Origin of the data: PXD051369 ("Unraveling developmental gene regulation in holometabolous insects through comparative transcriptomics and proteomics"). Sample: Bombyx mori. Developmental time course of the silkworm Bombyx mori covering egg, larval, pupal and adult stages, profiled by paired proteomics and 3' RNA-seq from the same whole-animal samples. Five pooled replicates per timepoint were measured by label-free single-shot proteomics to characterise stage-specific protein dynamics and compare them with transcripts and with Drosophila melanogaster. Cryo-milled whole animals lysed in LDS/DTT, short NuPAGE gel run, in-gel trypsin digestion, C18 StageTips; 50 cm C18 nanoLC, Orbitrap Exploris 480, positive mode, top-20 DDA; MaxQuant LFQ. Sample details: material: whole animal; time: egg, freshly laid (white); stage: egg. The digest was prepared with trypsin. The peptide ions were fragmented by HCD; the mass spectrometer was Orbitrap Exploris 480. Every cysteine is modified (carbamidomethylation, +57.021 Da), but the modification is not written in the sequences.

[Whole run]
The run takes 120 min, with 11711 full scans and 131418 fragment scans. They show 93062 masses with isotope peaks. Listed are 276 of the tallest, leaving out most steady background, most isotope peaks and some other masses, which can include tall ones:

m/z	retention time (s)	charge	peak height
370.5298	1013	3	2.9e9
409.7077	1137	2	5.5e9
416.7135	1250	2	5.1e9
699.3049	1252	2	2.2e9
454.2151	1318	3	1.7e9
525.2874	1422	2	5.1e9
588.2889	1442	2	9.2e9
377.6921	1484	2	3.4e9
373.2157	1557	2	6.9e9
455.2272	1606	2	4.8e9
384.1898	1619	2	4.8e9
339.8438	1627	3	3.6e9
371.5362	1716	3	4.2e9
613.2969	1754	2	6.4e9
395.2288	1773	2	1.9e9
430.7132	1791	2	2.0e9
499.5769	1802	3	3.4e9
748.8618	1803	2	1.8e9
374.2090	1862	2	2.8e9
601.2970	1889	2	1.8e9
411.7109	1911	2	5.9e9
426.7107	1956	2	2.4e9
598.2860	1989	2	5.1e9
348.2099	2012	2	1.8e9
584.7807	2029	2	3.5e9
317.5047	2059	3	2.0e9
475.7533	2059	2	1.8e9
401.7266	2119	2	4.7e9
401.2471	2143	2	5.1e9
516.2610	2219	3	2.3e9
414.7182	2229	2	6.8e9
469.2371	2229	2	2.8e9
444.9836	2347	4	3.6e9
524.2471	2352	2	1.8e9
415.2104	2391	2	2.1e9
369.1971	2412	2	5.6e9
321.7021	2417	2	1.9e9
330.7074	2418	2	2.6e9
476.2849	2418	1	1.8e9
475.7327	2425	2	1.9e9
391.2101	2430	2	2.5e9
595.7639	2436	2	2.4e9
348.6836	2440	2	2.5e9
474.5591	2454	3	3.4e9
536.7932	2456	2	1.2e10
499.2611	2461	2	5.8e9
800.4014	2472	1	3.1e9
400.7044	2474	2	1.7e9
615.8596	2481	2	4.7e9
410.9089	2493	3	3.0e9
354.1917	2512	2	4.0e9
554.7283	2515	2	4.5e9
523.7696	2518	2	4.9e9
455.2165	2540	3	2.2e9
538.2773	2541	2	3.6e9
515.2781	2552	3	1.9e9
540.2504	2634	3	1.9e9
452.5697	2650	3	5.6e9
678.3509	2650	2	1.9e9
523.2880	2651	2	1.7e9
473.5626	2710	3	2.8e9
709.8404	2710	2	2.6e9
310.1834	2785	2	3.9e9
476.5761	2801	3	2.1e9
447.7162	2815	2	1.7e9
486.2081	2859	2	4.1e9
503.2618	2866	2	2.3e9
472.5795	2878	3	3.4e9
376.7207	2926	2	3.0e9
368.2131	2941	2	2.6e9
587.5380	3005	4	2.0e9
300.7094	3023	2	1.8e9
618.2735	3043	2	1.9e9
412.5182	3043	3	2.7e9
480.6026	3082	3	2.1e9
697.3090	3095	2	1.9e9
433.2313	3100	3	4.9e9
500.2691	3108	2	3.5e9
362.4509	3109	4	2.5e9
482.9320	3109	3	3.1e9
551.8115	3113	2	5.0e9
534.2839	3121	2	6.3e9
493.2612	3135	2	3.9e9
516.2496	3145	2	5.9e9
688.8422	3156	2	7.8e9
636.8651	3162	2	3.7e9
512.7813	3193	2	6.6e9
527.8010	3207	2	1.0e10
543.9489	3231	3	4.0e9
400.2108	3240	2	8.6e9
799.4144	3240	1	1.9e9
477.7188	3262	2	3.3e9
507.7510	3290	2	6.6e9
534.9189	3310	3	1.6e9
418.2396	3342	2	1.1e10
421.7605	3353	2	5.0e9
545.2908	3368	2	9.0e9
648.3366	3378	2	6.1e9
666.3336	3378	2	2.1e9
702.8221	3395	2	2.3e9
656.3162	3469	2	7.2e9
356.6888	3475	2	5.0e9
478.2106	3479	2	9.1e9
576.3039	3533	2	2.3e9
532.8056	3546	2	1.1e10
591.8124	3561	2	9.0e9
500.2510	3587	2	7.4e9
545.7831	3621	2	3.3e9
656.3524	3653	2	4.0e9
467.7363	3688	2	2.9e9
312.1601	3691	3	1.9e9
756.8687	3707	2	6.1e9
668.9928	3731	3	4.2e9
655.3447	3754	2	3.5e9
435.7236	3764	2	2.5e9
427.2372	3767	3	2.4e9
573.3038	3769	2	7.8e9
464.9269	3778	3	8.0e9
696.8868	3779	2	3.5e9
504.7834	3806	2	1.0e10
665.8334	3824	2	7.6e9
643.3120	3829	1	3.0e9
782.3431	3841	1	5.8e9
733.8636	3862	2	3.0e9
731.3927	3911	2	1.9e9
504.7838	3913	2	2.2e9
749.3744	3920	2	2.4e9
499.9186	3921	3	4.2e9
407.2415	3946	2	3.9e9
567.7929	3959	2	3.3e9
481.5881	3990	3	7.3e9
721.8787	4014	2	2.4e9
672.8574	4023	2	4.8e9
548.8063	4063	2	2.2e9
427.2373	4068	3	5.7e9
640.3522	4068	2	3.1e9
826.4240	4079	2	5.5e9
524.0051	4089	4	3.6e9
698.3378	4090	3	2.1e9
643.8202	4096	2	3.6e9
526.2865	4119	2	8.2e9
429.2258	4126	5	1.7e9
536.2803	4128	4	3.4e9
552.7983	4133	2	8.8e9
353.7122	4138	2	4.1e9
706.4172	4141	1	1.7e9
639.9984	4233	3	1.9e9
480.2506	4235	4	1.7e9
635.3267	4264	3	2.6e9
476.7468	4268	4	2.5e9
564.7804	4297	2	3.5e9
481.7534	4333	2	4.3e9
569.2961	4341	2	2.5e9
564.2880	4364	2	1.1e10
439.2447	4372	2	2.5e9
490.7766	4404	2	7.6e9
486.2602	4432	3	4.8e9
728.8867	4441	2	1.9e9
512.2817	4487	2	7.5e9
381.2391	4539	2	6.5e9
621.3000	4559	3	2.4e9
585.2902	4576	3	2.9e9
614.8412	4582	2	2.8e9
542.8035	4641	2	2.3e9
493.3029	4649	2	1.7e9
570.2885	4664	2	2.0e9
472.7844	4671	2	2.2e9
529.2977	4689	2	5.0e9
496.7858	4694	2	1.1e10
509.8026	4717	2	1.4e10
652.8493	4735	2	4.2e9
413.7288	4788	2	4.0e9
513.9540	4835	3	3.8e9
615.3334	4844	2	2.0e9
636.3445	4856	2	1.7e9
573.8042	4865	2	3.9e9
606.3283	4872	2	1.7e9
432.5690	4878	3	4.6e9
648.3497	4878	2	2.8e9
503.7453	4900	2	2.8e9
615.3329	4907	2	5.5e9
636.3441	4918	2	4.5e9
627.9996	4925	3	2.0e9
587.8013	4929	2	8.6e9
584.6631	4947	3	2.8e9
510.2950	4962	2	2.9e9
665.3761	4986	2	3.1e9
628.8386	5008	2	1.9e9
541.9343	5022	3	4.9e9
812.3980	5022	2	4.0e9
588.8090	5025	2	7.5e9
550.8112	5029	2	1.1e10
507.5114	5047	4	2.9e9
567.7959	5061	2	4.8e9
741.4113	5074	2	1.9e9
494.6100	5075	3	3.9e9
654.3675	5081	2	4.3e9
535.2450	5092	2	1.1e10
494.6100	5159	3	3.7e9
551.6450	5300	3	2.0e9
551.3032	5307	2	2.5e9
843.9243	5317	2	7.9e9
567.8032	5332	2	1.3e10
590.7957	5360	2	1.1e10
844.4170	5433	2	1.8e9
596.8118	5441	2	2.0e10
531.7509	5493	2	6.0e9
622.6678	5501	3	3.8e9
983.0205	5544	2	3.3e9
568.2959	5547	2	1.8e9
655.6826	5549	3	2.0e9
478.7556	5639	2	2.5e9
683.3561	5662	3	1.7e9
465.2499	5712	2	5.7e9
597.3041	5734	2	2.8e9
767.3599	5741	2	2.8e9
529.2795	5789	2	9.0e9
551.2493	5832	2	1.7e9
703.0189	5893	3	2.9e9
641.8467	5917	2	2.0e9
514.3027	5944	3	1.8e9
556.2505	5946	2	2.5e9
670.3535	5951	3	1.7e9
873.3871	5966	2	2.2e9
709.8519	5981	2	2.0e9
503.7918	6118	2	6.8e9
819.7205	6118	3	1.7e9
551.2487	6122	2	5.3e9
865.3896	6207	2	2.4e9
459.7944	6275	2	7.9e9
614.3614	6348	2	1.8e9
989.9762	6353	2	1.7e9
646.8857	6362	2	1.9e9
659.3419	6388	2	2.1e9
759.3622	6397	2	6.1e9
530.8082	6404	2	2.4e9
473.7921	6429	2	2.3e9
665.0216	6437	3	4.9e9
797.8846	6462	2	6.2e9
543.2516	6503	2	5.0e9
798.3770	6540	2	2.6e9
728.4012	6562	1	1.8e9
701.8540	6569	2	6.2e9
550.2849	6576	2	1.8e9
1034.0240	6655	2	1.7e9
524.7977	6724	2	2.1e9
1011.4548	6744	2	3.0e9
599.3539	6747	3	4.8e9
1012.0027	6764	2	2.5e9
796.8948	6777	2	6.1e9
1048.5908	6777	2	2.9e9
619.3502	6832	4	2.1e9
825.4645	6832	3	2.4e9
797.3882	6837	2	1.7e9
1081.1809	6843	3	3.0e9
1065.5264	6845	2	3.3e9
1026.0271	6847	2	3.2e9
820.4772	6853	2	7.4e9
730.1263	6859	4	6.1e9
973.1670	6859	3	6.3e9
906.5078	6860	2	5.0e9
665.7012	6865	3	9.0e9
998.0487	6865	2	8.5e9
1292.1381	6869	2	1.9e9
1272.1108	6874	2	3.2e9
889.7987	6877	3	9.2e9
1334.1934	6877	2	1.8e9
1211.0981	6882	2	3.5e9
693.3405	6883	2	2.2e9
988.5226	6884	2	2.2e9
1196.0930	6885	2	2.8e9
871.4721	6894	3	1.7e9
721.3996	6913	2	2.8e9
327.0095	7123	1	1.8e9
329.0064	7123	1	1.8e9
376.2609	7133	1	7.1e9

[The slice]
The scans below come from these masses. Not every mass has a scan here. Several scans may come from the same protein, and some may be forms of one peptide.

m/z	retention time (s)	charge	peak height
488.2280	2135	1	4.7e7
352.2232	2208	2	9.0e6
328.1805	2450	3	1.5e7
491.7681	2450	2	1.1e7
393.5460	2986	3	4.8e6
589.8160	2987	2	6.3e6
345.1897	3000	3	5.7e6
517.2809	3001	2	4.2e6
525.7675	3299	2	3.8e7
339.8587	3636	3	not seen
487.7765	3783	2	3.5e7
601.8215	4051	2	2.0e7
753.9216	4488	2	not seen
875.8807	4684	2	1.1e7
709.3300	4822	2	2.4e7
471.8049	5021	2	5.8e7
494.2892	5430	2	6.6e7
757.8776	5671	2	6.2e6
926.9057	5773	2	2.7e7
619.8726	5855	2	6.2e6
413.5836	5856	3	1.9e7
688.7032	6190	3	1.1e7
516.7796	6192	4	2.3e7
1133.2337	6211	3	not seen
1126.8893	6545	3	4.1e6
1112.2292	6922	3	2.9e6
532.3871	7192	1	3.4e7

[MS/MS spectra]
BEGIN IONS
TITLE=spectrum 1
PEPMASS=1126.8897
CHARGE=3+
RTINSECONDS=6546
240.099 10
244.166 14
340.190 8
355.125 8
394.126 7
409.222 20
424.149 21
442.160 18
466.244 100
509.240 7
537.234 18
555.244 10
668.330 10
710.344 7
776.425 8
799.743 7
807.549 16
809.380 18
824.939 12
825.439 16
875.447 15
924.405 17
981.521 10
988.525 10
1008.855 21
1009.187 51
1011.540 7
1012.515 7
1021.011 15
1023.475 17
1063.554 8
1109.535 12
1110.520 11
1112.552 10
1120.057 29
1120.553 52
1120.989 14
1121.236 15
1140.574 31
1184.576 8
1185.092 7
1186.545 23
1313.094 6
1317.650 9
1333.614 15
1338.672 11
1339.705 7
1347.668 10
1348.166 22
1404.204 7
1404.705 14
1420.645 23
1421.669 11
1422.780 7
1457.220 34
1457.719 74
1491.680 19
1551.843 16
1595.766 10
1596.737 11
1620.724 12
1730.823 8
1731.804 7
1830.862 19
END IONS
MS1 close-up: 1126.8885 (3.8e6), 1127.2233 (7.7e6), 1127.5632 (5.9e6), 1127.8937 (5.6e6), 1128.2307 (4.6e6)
What each peak is: 409.222 (y3+) | 466.244 (y4+) | 1011.540 (y9+) | 1140.574 (y10+) | 1730.823 (y15+) | 1021.011 (y18++) | 1008.855 (y27+++) | 240.099 (b2+) | 355.125 (b3+) | 442.160 (b4+) | 555.244 (b5+) | 668.330 (b6+) | 1338.672 (b12+) | 824.939 (b15++) | 1120.057 (b20++) | 1184.576 (b21++) | 1457.220 (b26++) | 1347.668 (y24-NH3++) | 1404.204 (y25-NH3++) | 424.149 (b4-H2O+) | 537.234 (b5-H2O+) | 1121.236 (prec-NH3+++) | 825.439 (b15++ isotope) | 1009.187 (y27+++ isotope) | 1120.553 (b20++ isotope) | 1348.166 (y24-NH3++ isotope) | 1404.705 (y25-NH3++ isotope) | 1457.719 (b26++ isotope)
ID: [Gln->pyro-Glu]-QQDSIIANESLRPGRPTNYDELFGIDGSFR
Conf.: probable, 90%
Source protein: Cellular retinaldehyde-binding protein (732889, Q1HQ95)

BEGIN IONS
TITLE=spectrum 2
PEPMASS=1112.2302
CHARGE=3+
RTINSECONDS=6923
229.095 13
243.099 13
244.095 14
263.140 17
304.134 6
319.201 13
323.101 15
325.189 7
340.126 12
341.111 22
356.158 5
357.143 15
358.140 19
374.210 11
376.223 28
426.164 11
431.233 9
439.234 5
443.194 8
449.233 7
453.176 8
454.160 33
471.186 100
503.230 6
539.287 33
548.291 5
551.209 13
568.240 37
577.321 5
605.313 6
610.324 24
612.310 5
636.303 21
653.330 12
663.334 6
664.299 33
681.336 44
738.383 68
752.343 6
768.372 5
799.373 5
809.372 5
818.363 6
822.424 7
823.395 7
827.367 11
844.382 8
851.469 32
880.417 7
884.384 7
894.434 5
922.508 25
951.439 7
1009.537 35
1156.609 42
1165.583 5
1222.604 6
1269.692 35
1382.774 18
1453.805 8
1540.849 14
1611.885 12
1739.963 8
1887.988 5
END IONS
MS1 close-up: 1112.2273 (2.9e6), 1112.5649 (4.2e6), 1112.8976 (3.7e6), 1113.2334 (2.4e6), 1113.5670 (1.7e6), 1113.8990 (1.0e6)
What each peak is: 319.201 (y3+) | 376.223 (y4+) | 539.287 (y5+) | 610.324 (y6+) | 738.383 (y8+) | 851.469 (y9+) | 922.508 (y10+) | 1009.537 (y11+) | 1156.609 (y12+) | 1269.692 (y13+) | 1382.774 (y14+) | 1453.805 (y15+) | 1540.849 (y16+) | 1611.885 (y17+) | 243.099 (b2+) | 357.143 (b3+) | 471.186 (b4+) | 568.240 (b5+) | 844.382 (b7+) | 453.176 (b4-H2O+) | 454.160 (b4-NH3+) | 551.209 (b5-NH3+) | 664.299 (b6-NH3+) | 827.367 (b7-NH3+) | 884.384 (b8-NH3+) | 443.194 (a4+) | 229.095 (internal-NN) | 244.095 (internal-EN) | 304.134 (internal-GVM[Oxidation]) | 325.189 (internal-NPI) | 340.126 (internal-ENN-H2O) | 358.140 (internal-ENN) | 374.210 (internal-PIY) | 431.233 (internal-PIYG) | 439.234 (internal-NNPI) | 548.291 (internal-PFFGV)
ID: [Acetyl]-AENNPIYGPFFGVM[Oxidation]GAASAIIFSALGAAYGTAK
Conf.: confident, 99%
Source protein: V-type proton ATPase proteolipid subunit (VATPc, Q1HQ99)

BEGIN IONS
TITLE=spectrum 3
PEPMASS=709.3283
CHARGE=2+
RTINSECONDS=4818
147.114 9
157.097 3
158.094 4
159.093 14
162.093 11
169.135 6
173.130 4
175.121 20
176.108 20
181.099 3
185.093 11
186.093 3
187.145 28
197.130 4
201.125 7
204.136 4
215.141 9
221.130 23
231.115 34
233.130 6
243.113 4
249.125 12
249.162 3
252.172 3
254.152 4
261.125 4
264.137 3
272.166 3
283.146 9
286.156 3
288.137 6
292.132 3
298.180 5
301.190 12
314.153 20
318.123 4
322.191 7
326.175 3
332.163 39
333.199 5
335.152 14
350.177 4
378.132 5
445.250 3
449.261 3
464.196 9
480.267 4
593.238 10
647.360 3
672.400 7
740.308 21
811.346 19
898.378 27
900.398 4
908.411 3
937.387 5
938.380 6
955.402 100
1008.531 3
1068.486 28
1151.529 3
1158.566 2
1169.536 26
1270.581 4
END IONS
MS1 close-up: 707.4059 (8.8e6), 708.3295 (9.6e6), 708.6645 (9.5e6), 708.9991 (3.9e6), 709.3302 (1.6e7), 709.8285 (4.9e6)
What each peak is: 175.121 (y1+) | 335.152 (y2+) | 464.196 (y3+) | 593.238 (y4+) | 740.308 (y5+) | 811.346 (y6+) | 898.378 (y7+) | 955.402 (y8+) | 1068.486 (y9+) | 1169.536 (y10+) | 1270.581 (y11+) | 249.125 (b2+) | 350.177 (b3+) | 158.094 (y1-NH3+) | 318.123 (y2-NH3+) | 937.387 (y8-H2O+) | 938.380 (y8-NH3+) | 1151.529 (y10-H2O+) | 231.115 (b2-H2O+) | 332.163 (b3-H2O+) | 445.250 (b4-H2O+) | 221.130 (a2+) | 187.145 (internal-TL-CO) | 197.130 (internal-TL-H2O) | 215.141 (internal-TL)
ID: FTTLGSAFEECR
Conf.: confident, 99%
Source protein: Dipeptidyl peptidase 3 (101739960, A0A8R1WH64)

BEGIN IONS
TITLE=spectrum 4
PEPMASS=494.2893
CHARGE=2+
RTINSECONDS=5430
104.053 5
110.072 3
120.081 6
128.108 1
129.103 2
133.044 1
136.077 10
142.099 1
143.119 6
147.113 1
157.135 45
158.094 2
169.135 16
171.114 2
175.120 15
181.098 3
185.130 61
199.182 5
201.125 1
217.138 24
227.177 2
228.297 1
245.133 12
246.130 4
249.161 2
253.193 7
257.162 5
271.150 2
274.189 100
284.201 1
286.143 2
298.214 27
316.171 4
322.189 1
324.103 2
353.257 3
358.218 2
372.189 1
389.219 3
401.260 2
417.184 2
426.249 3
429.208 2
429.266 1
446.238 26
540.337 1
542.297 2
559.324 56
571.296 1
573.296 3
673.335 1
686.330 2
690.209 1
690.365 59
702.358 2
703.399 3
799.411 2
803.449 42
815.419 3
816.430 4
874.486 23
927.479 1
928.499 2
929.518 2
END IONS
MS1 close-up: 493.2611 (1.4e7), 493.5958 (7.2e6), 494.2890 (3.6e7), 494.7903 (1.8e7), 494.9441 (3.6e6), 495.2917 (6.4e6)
What each peak is: 175.120 (y1+) | 274.189 (y2+) | 389.219 (y3+) | 446.238 (y4+) | 559.324 (y5+) | 690.365 (y6+) | 803.449 (y7+) | 874.486 (y8+) | 185.130 (b2+) | 298.214 (b3+) | 158.094 (y1-NH3+) | 257.162 (y2-NH3+) | 372.189 (y3-NH3+) | 429.208 (y4-NH3+) | 542.297 (y5-NH3+) | 673.335 (y6-NH3+) | 157.135 (a2+) | 143.119 (internal-IG-CO) | 171.114 (internal-IG) | 217.138 (internal-LM-CO) | 245.133 (internal-LM) | 286.143 (internal-IGD) | 316.171 (internal-ALM) | 358.218 (internal-LMI) | 417.184 (internal-MIGD) | 104.053 (imm(M))
ID: LALMIGDVR
Conf.: confident, 99%
Source protein: Cellular retinaldehyde-binding protein (732889, Q1HQ95)

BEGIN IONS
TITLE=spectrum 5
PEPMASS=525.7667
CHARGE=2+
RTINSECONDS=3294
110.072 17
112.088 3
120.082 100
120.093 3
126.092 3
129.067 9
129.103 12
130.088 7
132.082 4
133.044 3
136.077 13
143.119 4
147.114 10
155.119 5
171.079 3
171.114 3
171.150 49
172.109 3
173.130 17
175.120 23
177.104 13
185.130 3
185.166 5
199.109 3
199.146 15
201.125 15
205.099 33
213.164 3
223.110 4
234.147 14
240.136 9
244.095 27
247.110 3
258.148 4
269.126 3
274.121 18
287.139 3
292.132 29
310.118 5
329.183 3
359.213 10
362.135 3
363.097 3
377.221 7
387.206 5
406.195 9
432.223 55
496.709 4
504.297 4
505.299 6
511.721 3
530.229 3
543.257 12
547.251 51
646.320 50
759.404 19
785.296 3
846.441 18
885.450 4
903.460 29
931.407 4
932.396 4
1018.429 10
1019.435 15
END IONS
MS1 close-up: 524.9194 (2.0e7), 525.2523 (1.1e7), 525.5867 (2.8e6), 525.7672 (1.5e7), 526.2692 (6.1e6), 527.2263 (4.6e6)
What each peak is: 175.120 (y1+) | 432.223 (y4+) | 547.251 (y5+) | 646.320 (y6+) | 759.404 (y7+) | 846.441 (y8+) | 903.460 (y9+) | 205.099 (b2+) | 292.132 (b3+) | 287.139 (y2-NH3+) | 530.229 (y5-NH3+) | 885.450 (y9-H2O+) | 274.121 (b3-H2O+) | 387.206 (b4-H2O+) | 177.104 (a2+) | 129.067 (internal-GA) | 173.130 (internal-SL-CO) | 201.125 (internal-SL) | 240.136 (internal-GSL-H2O) | 244.095 (internal-DGA) | 258.148 (internal-GSL) | 112.088 (imm(R-NH3)) | 120.082 (imm(F))
ID: FGSLVDGAER
Conf.: confident, 99%
Source protein: Dipeptidyl peptidase 3 (101739960, A0A8R1WH64)

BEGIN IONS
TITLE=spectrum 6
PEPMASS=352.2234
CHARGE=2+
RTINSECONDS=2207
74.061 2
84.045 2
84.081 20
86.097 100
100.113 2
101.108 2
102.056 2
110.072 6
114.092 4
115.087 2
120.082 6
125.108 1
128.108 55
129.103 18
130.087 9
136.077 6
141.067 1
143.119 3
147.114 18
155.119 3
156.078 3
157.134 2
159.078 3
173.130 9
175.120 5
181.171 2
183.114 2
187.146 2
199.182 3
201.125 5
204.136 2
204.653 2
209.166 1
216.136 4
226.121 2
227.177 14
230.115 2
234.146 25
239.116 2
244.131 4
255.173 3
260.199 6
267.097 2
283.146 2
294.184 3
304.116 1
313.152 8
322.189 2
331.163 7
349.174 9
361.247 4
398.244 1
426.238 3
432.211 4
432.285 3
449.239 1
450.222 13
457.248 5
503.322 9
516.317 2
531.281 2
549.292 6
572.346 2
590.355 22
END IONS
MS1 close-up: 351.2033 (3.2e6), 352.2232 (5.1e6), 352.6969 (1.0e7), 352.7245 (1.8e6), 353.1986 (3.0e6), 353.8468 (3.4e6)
What each peak is: 147.114 (y1+) | 260.199 (y2+) | 361.247 (y3+) | 432.285 (y4+) | 503.322 (y5+) | 590.355 (y6+) | 201.125 (b2+) | 129.103 (y1-H2O+) | 130.087 (y1-NH3+) | 572.346 (y6-H2O+) | 183.114 (b2-H2O+) | 426.238 (b5-H2O+) | 173.130 (a2+) | 141.067 (internal-SA-H2O) | 159.078 (internal-SA) | 226.121 (internal-AAT-H2O) | 230.115 (internal-SAA) | 244.131 (internal-AAT) | 331.163 (internal-SAAT) | 74.061 (imm(T)) | 84.081 (imm(K-NH3)) | 86.097 (imm(L/I)) | 101.108 (imm(K))
ID: LSAATIK
Conf.: confident, 98%
Source protein: Cellular retinaldehyde-binding protein (732889, Q1HQ95)

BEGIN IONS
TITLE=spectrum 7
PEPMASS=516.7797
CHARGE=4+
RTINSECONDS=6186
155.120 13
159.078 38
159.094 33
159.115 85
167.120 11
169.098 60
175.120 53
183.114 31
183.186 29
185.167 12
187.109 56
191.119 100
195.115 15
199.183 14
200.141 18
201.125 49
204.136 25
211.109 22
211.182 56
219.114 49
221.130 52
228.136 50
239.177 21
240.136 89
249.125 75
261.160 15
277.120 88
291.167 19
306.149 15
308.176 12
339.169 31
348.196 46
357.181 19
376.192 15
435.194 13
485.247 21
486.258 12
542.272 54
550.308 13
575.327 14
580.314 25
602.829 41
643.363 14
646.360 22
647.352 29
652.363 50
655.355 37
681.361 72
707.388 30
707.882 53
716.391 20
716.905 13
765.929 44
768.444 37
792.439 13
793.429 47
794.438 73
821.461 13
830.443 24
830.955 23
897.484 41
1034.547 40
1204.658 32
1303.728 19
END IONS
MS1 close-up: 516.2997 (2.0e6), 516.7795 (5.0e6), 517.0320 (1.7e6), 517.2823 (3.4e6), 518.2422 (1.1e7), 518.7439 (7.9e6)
What each peak is: 204.136 (y2+) | 291.167 (y3+) | 348.196 (y4+) | 485.247 (y5+) | 542.272 (y6+) | 655.355 (y7+) | 768.444 (y8+) | 897.484 (y9+) | 1034.547 (y10+) | 1204.658 (y12+) | 602.829 (y12++) | 1303.728 (y13+) | 652.363 (y13++) | 716.391 (y14++) | 765.929 (y15++) | 830.443 (y16++) | 187.109 (b2+) | 643.363 (y13-H2O++) | 707.388 (y14-H2O++) | 707.882 (y14-NH3++) | 169.098 (b2-H2O+) | 240.136 (b3-H2O+) | 159.115 (a2+) | 306.149 (internal-SAF) | 308.176 (internal-GLH) | 339.169 (internal-EVQ-H2O) | 357.181 (internal-EVQ) | 376.192 (internal-FEV)
ID: VSAFEVQVGLHELLGHGSGK
Conf.: confident, 99%
Source protein: Dipeptidyl peptidase 3 (101739960, A0A8R1WH64)

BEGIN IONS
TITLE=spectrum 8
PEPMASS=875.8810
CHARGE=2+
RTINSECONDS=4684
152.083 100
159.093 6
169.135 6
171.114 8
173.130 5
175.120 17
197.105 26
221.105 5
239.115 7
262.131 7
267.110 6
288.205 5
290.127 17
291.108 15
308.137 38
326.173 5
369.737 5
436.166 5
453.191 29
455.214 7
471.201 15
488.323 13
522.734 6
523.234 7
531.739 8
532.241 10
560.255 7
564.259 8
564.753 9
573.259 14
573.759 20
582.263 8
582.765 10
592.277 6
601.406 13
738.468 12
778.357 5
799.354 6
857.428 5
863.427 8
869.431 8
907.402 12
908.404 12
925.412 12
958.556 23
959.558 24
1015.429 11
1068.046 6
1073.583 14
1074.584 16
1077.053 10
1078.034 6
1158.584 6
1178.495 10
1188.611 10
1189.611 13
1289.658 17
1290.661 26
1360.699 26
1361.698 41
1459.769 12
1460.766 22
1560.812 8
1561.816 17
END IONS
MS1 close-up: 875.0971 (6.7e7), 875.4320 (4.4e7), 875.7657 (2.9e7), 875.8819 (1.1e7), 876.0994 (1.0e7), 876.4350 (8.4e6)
What each peak is: 799.354 (y7+) | 1015.429 (y9+) | 1178.495 (y10+) | 171.114 (b2+) | 159.093 (imm(W))
ID: GIESWYSEGETYDSK
Conf.: probable, 90%
Source protein: Dipeptidyl peptidase 3 (101739960, A0A8R1WH64)

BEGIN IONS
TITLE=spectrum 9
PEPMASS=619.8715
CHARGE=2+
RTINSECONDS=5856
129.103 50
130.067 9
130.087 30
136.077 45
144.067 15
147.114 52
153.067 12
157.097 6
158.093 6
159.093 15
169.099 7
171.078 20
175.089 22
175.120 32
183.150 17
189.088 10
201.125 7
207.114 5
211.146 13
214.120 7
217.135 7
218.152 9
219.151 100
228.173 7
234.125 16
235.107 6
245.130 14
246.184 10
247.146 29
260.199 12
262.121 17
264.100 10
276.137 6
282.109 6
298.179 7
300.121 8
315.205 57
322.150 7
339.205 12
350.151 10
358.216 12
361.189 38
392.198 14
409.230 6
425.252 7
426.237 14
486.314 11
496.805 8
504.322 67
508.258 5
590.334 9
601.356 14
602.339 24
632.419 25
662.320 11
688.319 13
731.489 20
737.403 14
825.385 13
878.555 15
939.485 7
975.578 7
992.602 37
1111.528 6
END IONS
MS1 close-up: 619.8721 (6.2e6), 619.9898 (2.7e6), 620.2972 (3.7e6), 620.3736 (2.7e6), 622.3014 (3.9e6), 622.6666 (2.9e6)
What each peak is: 147.114 (y1+) | 260.199 (y2+) | 504.322 (y4+) | 632.419 (y5+) | 731.489 (y6+) | 878.555 (y7+) | 992.602 (y8+) | 496.805 (y8++) | 247.146 (b2+) | 361.189 (b3+) | 508.258 (b4+) | 129.103 (y1-H2O+) | 130.087 (y1-NH3+) | 486.314 (y4-H2O+) | 975.578 (y8-NH3+) | 219.151 (a2+) | 358.216 (internal-PFL)
ID: FVNFVKPFLK
Conf.: confident, 99%
Source protein: Cellular retinaldehyde-binding protein (732889, Q1HQ95)

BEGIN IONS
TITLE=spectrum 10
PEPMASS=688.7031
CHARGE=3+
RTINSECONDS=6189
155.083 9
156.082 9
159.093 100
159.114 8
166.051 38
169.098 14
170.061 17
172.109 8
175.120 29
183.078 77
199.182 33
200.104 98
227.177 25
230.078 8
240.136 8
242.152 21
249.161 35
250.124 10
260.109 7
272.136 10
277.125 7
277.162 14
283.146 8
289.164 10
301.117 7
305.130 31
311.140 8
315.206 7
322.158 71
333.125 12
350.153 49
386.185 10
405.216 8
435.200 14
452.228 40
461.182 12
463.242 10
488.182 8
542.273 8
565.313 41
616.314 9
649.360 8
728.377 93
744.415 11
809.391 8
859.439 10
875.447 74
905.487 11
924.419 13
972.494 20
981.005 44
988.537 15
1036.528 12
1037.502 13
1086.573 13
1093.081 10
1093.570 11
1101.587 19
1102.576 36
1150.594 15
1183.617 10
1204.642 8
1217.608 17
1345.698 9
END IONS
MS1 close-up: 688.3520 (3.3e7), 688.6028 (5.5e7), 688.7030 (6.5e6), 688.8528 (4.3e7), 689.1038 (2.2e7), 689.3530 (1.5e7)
What each peak is: 542.273 (y6+) | 1204.642 (y12+) | 405.216 (b4+) | 565.313 (y11-H2O++) | 169.098 (b2-H2O+) | 240.136 (b3-H2O+) | 1150.594 (b11-NH3+) | 159.114 (a2+)
ID: VSAFEVQVGLHELLGHGSGK
Conf.: possible, 60%
Source protein: Dipeptidyl peptidase 3 (101739960, A0A8R1WH64), if the peptide is right

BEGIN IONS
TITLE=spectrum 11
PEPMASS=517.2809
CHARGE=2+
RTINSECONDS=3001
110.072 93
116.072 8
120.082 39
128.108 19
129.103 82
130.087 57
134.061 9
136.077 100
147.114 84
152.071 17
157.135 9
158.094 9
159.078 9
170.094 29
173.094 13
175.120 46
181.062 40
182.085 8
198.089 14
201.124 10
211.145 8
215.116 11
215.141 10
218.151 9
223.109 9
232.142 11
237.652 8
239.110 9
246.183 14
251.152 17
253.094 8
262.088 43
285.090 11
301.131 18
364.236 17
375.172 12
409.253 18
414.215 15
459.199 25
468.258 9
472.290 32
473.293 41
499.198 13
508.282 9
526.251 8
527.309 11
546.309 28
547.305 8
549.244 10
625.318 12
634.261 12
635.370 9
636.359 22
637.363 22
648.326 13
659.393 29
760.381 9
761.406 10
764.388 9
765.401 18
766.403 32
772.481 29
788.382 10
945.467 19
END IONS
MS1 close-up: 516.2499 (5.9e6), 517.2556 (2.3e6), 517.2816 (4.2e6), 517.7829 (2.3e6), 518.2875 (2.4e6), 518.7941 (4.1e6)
What each peak is: 147.114 (y1+) | 246.183 (y2+) | 546.309 (y4+) | 659.393 (y5+) | 772.481 (y6+) | 262.088 (b2+) | 375.172 (b3+) | 625.318 (b5+) | 788.382 (b6+) | 129.103 (y1-H2O+) | 130.087 (y1-NH3+) | 198.089 (b2-CH4SO+) | 508.282 (prec-H2O++) | 364.236 (internal-LLH) | 414.215 (internal-LHY) | 110.072 (imm(H)) | 136.077 (imm(Y))
ID: NM[Oxidation]LLHYVK
Conf.: confident, 99%
Source protein: Dipeptidyl peptidase 3 (101739960, A0A8R1WH64)

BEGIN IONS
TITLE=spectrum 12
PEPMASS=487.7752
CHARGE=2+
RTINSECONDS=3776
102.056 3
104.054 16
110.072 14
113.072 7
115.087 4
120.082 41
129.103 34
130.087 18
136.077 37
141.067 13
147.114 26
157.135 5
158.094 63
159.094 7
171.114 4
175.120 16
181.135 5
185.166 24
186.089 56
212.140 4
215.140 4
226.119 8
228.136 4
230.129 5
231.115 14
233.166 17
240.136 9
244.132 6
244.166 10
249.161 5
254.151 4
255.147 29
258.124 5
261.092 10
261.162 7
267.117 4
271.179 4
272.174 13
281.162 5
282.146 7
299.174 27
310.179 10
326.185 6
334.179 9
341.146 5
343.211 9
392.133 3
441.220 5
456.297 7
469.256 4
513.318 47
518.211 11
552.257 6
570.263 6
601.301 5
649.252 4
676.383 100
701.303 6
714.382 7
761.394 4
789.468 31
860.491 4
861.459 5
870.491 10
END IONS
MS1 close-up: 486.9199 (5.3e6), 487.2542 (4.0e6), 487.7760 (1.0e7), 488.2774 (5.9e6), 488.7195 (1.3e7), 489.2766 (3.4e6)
What each peak is: 175.120 (y1+) | 272.174 (y2+) | 343.211 (y3+) | 456.297 (y4+) | 513.318 (y5+) | 676.383 (y6+) | 789.468 (y7+) | 186.089 (b2+) | 299.174 (b3+) | 255.147 (y2-NH3+) | 326.185 (y3-NH3+) | 281.162 (b3-H2O+) | 282.146 (b3-NH3+) | 158.094 (a2+) | 271.179 (a3+) | 171.114 (internal-GL) | 334.179 (internal-IYG) | 136.077 (imm(Y))
ID: NAIYGLAPR
Conf.: confident, 99%
Source protein: Dipeptidyl peptidase 3 (101739960, A0A8R1WH64)

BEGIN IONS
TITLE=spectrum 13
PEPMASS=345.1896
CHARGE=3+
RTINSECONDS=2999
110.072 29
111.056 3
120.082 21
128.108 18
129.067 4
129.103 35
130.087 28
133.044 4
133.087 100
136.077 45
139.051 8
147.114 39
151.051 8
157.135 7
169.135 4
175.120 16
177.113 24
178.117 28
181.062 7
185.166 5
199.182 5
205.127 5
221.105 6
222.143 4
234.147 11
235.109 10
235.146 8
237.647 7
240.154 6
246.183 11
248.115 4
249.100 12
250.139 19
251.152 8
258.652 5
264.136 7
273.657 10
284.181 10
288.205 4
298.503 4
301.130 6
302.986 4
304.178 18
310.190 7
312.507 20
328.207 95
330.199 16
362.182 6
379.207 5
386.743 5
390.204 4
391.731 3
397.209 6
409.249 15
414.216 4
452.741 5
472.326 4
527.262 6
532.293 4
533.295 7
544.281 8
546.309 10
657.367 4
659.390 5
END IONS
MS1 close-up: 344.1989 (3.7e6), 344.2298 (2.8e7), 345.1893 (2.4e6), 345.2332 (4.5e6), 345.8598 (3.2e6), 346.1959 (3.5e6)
The same neutral mass as scan 11, in a different charge state and at about the same time. Recurring here: that scan's y1+, y2+, y4+ and y5+.
What each peak is: 147.114 (y1+) | 246.183 (y2+) | 409.249 (y3+) | 205.127 (y3++) | 546.309 (y4+) | 273.657 (y4++) | 659.390 (y5+) | 330.199 (y5++) | 386.743 (y6++) | 129.103 (y1-H2O+) | 130.087 (y1-NH3+) | 414.216 (internal-LHY) | 110.072 (imm(H)) | 136.077 (imm(Y))
ID: NM[Oxidation]LLHYVK
Conf.: confident, 99%
Source protein: Dipeptidyl peptidase 3 (101739960, A0A8R1WH64)

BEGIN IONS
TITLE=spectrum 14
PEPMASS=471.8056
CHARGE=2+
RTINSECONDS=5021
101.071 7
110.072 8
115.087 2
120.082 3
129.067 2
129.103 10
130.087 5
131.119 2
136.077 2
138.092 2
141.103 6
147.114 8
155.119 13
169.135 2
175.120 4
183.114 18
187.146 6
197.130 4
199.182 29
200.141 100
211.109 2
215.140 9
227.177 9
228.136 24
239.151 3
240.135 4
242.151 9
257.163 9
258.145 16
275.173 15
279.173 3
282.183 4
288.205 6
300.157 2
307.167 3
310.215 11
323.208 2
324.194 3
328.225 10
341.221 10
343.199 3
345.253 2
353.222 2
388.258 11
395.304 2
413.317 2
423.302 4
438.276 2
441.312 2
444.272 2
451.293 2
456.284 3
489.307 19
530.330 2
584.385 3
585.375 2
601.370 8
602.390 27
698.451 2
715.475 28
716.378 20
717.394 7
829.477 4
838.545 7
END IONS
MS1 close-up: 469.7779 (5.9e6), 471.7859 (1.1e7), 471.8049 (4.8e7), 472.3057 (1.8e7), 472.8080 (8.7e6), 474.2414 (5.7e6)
What each peak is: 147.114 (y1+) | 275.173 (y2+) | 388.258 (y3+) | 489.307 (y4+) | 602.390 (y5+) | 715.475 (y6+) | 228.136 (b2+) | 341.221 (b3+) | 129.103 (y1-H2O+) | 130.087 (y1-NH3+) | 257.163 (y2-H2O+) | 258.145 (y2-NH3+) | 584.385 (y5-H2O+) | 698.451 (y6-NH3+) | 211.109 (b2-NH3+) | 323.208 (b3-H2O+) | 324.194 (b3-NH3+) | 200.141 (a2+) | 187.146 (internal-LT-CO) | 197.130 (internal-LT-H2O) | 199.182 (internal-LL-CO) | 215.140 (internal-LT) | 227.177 (internal-LL) | 242.151 (internal-LQ) | 310.215 (internal-LLT-H2O) | 328.225 (internal-LLT) | 343.199 (internal-TLQ) | 441.312 (internal-LLLT) | 456.284 (internal-LTLQ) | 101.071 (imm(Q))
ID: NLLLTLQK
Conf.: confident, 99%
Source protein: Dipeptidyl peptidase 3 (101739960, A0A8R1WH64)

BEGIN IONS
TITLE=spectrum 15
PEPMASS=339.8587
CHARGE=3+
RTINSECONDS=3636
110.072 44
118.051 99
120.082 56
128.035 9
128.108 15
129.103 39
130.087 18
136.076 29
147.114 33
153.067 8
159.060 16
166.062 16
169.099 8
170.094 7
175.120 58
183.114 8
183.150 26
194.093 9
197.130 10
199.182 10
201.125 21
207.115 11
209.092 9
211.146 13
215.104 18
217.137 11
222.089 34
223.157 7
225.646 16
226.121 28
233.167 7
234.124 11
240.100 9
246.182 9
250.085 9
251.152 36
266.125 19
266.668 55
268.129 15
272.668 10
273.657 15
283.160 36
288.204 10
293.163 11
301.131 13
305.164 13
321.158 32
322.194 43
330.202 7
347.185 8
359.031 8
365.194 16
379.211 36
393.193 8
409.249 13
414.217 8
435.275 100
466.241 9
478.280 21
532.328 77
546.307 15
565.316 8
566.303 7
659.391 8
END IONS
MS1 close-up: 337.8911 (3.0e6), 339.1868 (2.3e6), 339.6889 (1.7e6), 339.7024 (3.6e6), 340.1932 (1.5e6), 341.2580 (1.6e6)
Relative to scan 13, the neutral mass is about 15.99 Da lighter. Recurring here: scan 13's y1+, y2+, y3+, y4+, y4++, y5+ and y5++.
What each peak is: 147.114 (y1+) | 246.182 (y2+) | 409.249 (y3+) | 546.307 (y4+) | 273.657 (y4++) | 659.391 (y5+) | 330.202 (y5++) | 305.164 (b5++) | 129.103 (y1-H2O+) | 130.087 (y1-NH3+) | 110.072 (imm(H)) | 136.076 (imm(Y))
ID: NMLLHYVK
Conf.: probable, 90%
Source protein: Dipeptidyl peptidase 3 (101739960, A0A8R1WH64)

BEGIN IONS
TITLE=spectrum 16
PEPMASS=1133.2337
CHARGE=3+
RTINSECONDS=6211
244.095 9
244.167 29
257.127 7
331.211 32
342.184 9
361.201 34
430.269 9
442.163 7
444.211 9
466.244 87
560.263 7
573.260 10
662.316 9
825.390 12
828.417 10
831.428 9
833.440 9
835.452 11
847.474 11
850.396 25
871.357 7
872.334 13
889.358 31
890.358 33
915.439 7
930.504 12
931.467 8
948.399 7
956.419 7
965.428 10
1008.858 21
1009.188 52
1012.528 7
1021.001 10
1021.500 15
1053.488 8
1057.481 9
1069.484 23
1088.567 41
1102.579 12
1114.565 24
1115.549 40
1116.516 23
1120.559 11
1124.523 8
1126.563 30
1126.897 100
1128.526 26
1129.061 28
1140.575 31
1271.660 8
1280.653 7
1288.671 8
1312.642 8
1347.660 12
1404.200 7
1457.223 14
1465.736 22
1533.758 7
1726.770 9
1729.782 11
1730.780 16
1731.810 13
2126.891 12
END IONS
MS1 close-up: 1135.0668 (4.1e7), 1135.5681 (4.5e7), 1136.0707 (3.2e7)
What each peak is: 466.244 (y4+) | 1140.575 (y10+) | 1021.001 (y18++) | 1008.858 (y27+++) | 257.127 (b2+) | 833.440 (b15++) | 1465.736 (b26++) | 1347.660 (y24-NH3++) | 1404.200 (y25-NH3++) | 442.163 (b4-NH3+) | 1069.484 (b10-NH3+) | 1457.223 (b26-NH3++) | 1126.563 (prec-H2O+++) | 1126.897 (prec-NH3+++) | 444.211 (internal-QDSI) | 1009.188 (y27+++ isotope) | 1021.500 (y18++ isotope)
ID: QQDSIIANESLRPGRPTNYDELFGIDGSFR selected as M+2
Conf.: possible, 50%
Competing matches: QQDSIIANESLRPGRPTN[Deamidated]YDELFGIDGSFR selected as M+1, unlikely, 10%
Source protein: Cellular retinaldehyde-binding protein (732889, Q1HQ95), if the peptide is right

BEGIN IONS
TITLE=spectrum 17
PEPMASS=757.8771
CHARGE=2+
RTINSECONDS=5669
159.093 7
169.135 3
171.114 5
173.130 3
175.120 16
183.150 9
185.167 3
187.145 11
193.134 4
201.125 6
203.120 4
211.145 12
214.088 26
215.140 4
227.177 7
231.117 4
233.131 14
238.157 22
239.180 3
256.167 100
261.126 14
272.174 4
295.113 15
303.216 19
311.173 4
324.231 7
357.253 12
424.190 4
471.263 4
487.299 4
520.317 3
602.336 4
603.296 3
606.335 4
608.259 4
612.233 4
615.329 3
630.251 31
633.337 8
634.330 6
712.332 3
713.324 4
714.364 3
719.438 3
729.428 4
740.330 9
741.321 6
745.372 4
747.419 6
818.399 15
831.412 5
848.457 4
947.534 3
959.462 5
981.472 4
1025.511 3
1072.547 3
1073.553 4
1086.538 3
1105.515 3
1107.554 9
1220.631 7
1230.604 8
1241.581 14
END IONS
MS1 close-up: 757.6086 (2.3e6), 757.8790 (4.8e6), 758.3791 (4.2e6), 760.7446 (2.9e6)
What each peak is: 357.253 (y3+) | 520.317 (y4+) | 848.457 (y7+) | 947.534 (y8+) | 1107.554 (y9+) | 1220.631 (y10+) | 295.113 (b2+) | 231.117 (b2-CH4SO+) | 603.296 (b5-CH4SO+)
ID: FM[Oxidation]ICVQEAYPIK
Conf.: probable, 90%
Source protein: Cellular retinaldehyde-binding protein (732889, Q1HQ95)

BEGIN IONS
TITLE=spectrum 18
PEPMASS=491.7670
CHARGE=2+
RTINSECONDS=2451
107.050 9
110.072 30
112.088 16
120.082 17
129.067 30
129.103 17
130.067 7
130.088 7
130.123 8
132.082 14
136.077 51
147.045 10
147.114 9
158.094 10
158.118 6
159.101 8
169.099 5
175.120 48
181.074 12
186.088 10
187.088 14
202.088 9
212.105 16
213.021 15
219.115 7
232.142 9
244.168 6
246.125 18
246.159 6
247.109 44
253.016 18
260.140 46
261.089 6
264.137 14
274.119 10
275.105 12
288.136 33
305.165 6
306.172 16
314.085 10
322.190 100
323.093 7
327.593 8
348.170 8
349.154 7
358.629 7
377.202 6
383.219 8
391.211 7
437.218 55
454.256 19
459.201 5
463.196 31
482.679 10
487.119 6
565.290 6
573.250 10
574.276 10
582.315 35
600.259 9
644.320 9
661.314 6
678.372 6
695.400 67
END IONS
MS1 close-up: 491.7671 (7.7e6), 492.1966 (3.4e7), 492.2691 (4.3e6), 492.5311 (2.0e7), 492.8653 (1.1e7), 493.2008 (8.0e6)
What each peak is: 175.120 (y1+) | 246.159 (y2+) | 383.219 (y3+) | 454.256 (y4+) | 582.315 (y5+) | 695.400 (y6+) | 288.136 (b2+) | 158.094 (y1-NH3+) | 219.115 (y4-NH3++) | 565.290 (y5-NH3+) | 678.372 (y6-NH3+) | 260.140 (a2+) | 110.072 (imm(H)) | 112.088 (imm(R-NH3))
ID: TWLQAHAR
Conf.: confident, 99%
Source protein: Dipeptidyl peptidase 3 (101739960, A0A8R1WH64)

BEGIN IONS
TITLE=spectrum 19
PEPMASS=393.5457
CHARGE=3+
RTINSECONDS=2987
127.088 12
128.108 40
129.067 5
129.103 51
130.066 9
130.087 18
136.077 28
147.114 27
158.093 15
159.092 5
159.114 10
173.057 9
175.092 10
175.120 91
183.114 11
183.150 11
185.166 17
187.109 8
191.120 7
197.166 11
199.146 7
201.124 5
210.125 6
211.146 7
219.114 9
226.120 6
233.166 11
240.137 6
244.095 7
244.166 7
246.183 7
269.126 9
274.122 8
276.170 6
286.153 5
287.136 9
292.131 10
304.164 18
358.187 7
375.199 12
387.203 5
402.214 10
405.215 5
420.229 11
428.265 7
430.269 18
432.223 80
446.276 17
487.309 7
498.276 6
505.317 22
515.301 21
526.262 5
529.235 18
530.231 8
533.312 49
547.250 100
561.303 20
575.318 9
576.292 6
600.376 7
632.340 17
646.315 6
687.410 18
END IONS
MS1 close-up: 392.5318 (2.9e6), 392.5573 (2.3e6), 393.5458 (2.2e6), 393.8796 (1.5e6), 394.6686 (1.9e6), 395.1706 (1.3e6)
Compared with scan 5, the neutral mass is about 128.10 Da heavier. Shared peaks include scan 5's y1+, y4+, y5+ and y6+. Moved by the same mass: scan 5's b3+ to 420.229 (b4+ here).
What each peak is: 175.120 (y1+) | 304.164 (y2+) | 375.199 (y3+) | 432.223 (y4+) | 547.250 (y5+) | 274.122 (y5++) | 646.315 (y6+) | 276.170 (b2+) | 420.229 (b4+) | 533.312 (b5+) | 158.093 (y1-NH3+) | 286.153 (y2-H2O+) | 287.136 (y2-NH3+) | 529.235 (y5-H2O+) | 530.231 (y5-NH3+) | 402.214 (b4-H2O+) | 515.301 (b5-H2O+) | 505.317 (a5+) | 129.067 (internal-GA) | 173.057 (internal-DG) | 183.114 (internal-SL-H2O) | 201.124 (internal-SL) | 244.095 (internal-DGA) | 292.131 (internal-FGS) | 405.215 (internal-FGSL)
ID: KFGSLVDGAER
Conf.: confident, 99%
Source protein: Dipeptidyl peptidase 3 (101739960, A0A8R1WH64)

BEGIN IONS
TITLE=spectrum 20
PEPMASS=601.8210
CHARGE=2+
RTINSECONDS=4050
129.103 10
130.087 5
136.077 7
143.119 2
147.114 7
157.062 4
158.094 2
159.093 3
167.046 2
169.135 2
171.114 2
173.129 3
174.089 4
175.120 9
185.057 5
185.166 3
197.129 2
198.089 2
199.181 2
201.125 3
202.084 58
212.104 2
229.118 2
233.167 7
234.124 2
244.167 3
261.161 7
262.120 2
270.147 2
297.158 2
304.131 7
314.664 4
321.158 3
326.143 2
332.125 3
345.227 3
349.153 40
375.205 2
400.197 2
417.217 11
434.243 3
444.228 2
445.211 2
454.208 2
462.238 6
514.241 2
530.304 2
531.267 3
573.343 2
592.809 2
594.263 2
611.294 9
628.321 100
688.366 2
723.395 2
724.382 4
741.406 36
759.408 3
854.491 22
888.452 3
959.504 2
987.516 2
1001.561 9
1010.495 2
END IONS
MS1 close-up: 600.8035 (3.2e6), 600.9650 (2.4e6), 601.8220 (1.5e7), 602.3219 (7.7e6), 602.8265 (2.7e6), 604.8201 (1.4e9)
What each peak is: 175.120 (y1+) | 531.267 (y4+) | 628.321 (y5+) | 314.664 (y5++) | 741.406 (y6+) | 854.491 (y7+) | 1001.561 (y8+) | 202.084 (b2+) | 349.153 (b3+) | 462.238 (b4+) | 158.094 (y1-NH3+) | 400.197 (y3-NH3+) | 514.241 (y4-NH3+) | 611.294 (y5-NH3+) | 724.382 (y6-NH3+) | 185.057 (b2-NH3+) | 332.125 (b3-NH3+) | 444.228 (b4-H2O+) | 445.211 (b4-NH3+) | 174.089 (a2+) | 321.158 (a3+) | 434.243 (a4+) | 212.104 (internal-PN) | 233.167 (internal-FL-CO) | 234.124 (internal-NF-CO) | 261.161 (internal-FL) | 262.120 (internal-NF) | 375.205 (internal-NFL) | 454.208 (internal-PNNQ)
ID: SNFLLPNNQR
Conf.: confident, 99%
Source protein: Dipeptidyl peptidase 3 (101739960, A0A8R1WH64)

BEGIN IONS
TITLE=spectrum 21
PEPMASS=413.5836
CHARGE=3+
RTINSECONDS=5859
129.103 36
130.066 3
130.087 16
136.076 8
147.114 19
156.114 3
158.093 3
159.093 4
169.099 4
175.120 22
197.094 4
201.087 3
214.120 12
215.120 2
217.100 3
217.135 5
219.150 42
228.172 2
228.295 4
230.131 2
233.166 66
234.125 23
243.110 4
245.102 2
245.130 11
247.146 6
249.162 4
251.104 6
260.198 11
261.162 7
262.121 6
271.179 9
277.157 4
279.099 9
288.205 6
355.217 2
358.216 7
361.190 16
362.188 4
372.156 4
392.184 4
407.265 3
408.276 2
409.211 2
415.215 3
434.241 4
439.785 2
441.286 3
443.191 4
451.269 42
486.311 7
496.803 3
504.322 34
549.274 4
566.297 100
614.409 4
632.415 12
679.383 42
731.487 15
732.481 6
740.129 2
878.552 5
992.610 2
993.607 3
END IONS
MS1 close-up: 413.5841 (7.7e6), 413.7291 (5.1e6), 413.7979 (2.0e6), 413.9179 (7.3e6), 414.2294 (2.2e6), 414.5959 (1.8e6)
Same neutral mass as scan 9, at another charge and at about the same time. Shared peaks include scan 9's b3+, y1+, y2+, y4+, y5+, y6+, y7+ and y8++.
What each peak is: 147.114 (y1+) | 260.198 (y2+) | 407.265 (y3+) | 504.322 (y4+) | 632.415 (y5+) | 731.487 (y6+) | 878.552 (y7+) | 439.785 (y7++) | 496.803 (y8++) | 247.146 (b2+) | 361.190 (b3+) | 129.103 (y1-H2O+) | 130.087 (y1-NH3+) | 486.311 (y4-H2O+) | 219.150 (a2+) | 358.216 (internal-PFL)
ID: FVNFVKPFLK
Conf.: confident, 99%
Source protein: Cellular retinaldehyde-binding protein (732889, Q1HQ95)

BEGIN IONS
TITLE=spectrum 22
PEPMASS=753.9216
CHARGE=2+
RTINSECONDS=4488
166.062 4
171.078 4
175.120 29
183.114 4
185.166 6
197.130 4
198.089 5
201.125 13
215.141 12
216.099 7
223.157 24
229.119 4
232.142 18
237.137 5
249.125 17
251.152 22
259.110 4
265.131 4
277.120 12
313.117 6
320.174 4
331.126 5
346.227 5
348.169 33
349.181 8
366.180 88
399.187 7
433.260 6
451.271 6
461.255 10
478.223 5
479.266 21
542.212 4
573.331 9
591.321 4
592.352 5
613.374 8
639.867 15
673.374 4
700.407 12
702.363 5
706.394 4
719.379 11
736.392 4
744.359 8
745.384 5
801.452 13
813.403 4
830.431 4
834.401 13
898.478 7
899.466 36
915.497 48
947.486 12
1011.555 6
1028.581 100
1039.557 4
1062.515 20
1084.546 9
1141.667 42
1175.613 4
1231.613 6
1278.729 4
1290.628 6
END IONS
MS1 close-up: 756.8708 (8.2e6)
What each peak is: 175.120 (y1+) | 613.374 (y5+) | 700.407 (y6+) | 801.452 (y7+) | 915.497 (y8+) | 1028.581 (y9+) | 1141.667 (y10+) | 1278.729 (y11+) | 639.867 (y11++) | 229.119 (b2+) | 366.180 (b3+) | 479.266 (b4+) | 592.352 (b5+) | 706.394 (b6+) | 898.478 (y8-NH3+) | 1011.555 (y9-NH3+) | 348.169 (b3-H2O+) | 461.255 (b4-H2O+) | 201.125 (a2+) | 451.271 (a4+) | 198.089 (internal-NT-H2O) | 216.099 (internal-NT) | 223.157 (internal-HI-CO) | 237.137 (internal-VH) | 251.152 (internal-HI)
ID: EVHIINTSPLVER
Conf.: confident, 99%
Source protein: Cellular retinaldehyde-binding protein (732889, Q1HQ95)

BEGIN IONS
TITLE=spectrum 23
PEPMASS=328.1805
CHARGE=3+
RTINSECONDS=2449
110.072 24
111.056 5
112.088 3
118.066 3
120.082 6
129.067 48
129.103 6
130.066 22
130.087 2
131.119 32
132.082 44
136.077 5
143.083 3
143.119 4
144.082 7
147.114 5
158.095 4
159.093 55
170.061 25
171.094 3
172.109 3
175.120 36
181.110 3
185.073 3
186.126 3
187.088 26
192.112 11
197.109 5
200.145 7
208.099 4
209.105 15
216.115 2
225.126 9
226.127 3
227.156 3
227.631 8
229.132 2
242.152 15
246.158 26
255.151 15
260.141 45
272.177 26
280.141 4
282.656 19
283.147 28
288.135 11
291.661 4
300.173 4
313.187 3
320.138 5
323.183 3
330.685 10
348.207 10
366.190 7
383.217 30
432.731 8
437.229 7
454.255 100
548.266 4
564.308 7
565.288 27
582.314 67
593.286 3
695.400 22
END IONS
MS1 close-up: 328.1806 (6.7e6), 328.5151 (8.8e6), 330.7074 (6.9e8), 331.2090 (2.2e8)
Same neutral mass as scan 18, in a different charge state and at about the same time. Recurring here: that scan's b2+, y1+, y2+, y3+, y4+, y5+ and y6+.
What each peak is: 175.120 (y1+) | 246.158 (y2+) | 383.217 (y3+) | 192.112 (y3++) | 454.255 (y4+) | 227.631 (y4++) | 582.314 (y5+) | 291.661 (y5++) | 695.400 (y6+) | 348.207 (y6++) | 288.135 (b2+) | 158.095 (y1-NH3+) | 229.132 (y2-NH3+) | 366.190 (y3-NH3+) | 437.229 (y4-NH3+) | 565.288 (y5-NH3+) | 283.147 (y5-NH3++) | 432.731 (y7-NH3++) | 260.141 (a2+) | 181.110 (internal-AH-CO) | 209.105 (internal-AH) | 242.152 (internal-LQ) | 272.177 (internal-WL-CO) | 280.141 (internal-AHA) | 300.173 (internal-WL) | 313.187 (internal-LQA) | 110.072 (imm(H)) | 112.088 (imm(R-NH3)) | 159.093 (imm(W))
ID: TWLQAHAR
Conf.: confident, 99%
Source protein: Dipeptidyl peptidase 3 (101739960, A0A8R1WH64)

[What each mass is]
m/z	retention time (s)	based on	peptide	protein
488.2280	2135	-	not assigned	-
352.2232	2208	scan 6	LSAATIK	Cellular retinaldehyde-binding protein (Q1HQ95)
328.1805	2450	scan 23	TWLQAHAR	Dipeptidyl peptidase 3 (A0A8R1WH64)
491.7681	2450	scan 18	TWLQAHAR	Dipeptidyl peptidase 3 (A0A8R1WH64)
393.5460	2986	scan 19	KFGSLVDGAER	Dipeptidyl peptidase 3 (A0A8R1WH64)
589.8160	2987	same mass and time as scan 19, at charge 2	KFGSLVDGAER	Dipeptidyl peptidase 3 (A0A8R1WH64)
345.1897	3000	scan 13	NM[Oxidation]LLHYVK	Dipeptidyl peptidase 3 (A0A8R1WH64)
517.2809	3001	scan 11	NM[Oxidation]LLHYVK	Dipeptidyl peptidase 3 (A0A8R1WH64)
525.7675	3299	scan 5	FGSLVDGAER	Dipeptidyl peptidase 3 (A0A8R1WH64)
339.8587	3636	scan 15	NMLLHYVK	Dipeptidyl peptidase 3 (A0A8R1WH64)
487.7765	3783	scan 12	NAIYGLAPR	Dipeptidyl peptidase 3 (A0A8R1WH64)
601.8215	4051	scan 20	SNFLLPNNQR	Dipeptidyl peptidase 3 (A0A8R1WH64)
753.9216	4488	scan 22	EVHIINTSPLVER	Cellular retinaldehyde-binding protein (Q1HQ95)
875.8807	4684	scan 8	GIESWYSEGETYDSK	Dipeptidyl peptidase 3 (A0A8R1WH64)
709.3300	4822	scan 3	FTTLGSAFEECR	Dipeptidyl peptidase 3 (A0A8R1WH64)
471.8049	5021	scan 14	NLLLTLQK	Dipeptidyl peptidase 3 (A0A8R1WH64)
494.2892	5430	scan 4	LALMIGDVR	Cellular retinaldehyde-binding protein (Q1HQ95)
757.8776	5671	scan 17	FM[Oxidation]ICVQEAYPIK	Cellular retinaldehyde-binding protein (Q1HQ95)
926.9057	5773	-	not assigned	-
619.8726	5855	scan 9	FVNFVKPFLK	Cellular retinaldehyde-binding protein (Q1HQ95)
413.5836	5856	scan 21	FVNFVKPFLK	Cellular retinaldehyde-binding protein (Q1HQ95)
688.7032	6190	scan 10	VSAFEVQVGLHELLGHGSGK (uncertain)	Dipeptidyl peptidase 3 (A0A8R1WH64), if the peptide is right
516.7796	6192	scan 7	VSAFEVQVGLHELLGHGSGK	Dipeptidyl peptidase 3 (A0A8R1WH64)
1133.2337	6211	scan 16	QQDSIIANESLRPGRPTNYDELFGIDGSFR selected as M+2 (only a guess)	Cellular retinaldehyde-binding protein (Q1HQ95), if the peptide is right
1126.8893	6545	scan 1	[Gln->pyro-Glu]-QQDSIIANESLRPGRPTNYDELFGIDGSFR	Cellular retinaldehyde-binding protein (Q1HQ95)
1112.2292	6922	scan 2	[Acetyl]-AENNPIYGPFFGVM[Oxidation]GAASAIIFSALGAAYGTAK	VATPc
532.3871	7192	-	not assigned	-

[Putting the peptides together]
- Scans 1, 4, 6, 9, 17, 21 and 22: 6 peptides of Cellular retinaldehyde-binding protein (732889, Q1HQ95). These scans cover residues 142-150, 178-184, 186-197, 200-222 and 278-307 of its 312 residues. Scan 16 may belong here too.
- Scans 3, 5, 7, 8, 11, 12, 13, 14, 15, 18, 19, 20 and 23: 10 peptides of Dipeptidyl peptidase 3 (101739960, A0A8R1WH64). These scans cover residues 50-59, 195-203, 317-324, 383-393, 479-498, 523-549, 603-610 and 637-644 of its 766 residues. Scan 10 may belong here too.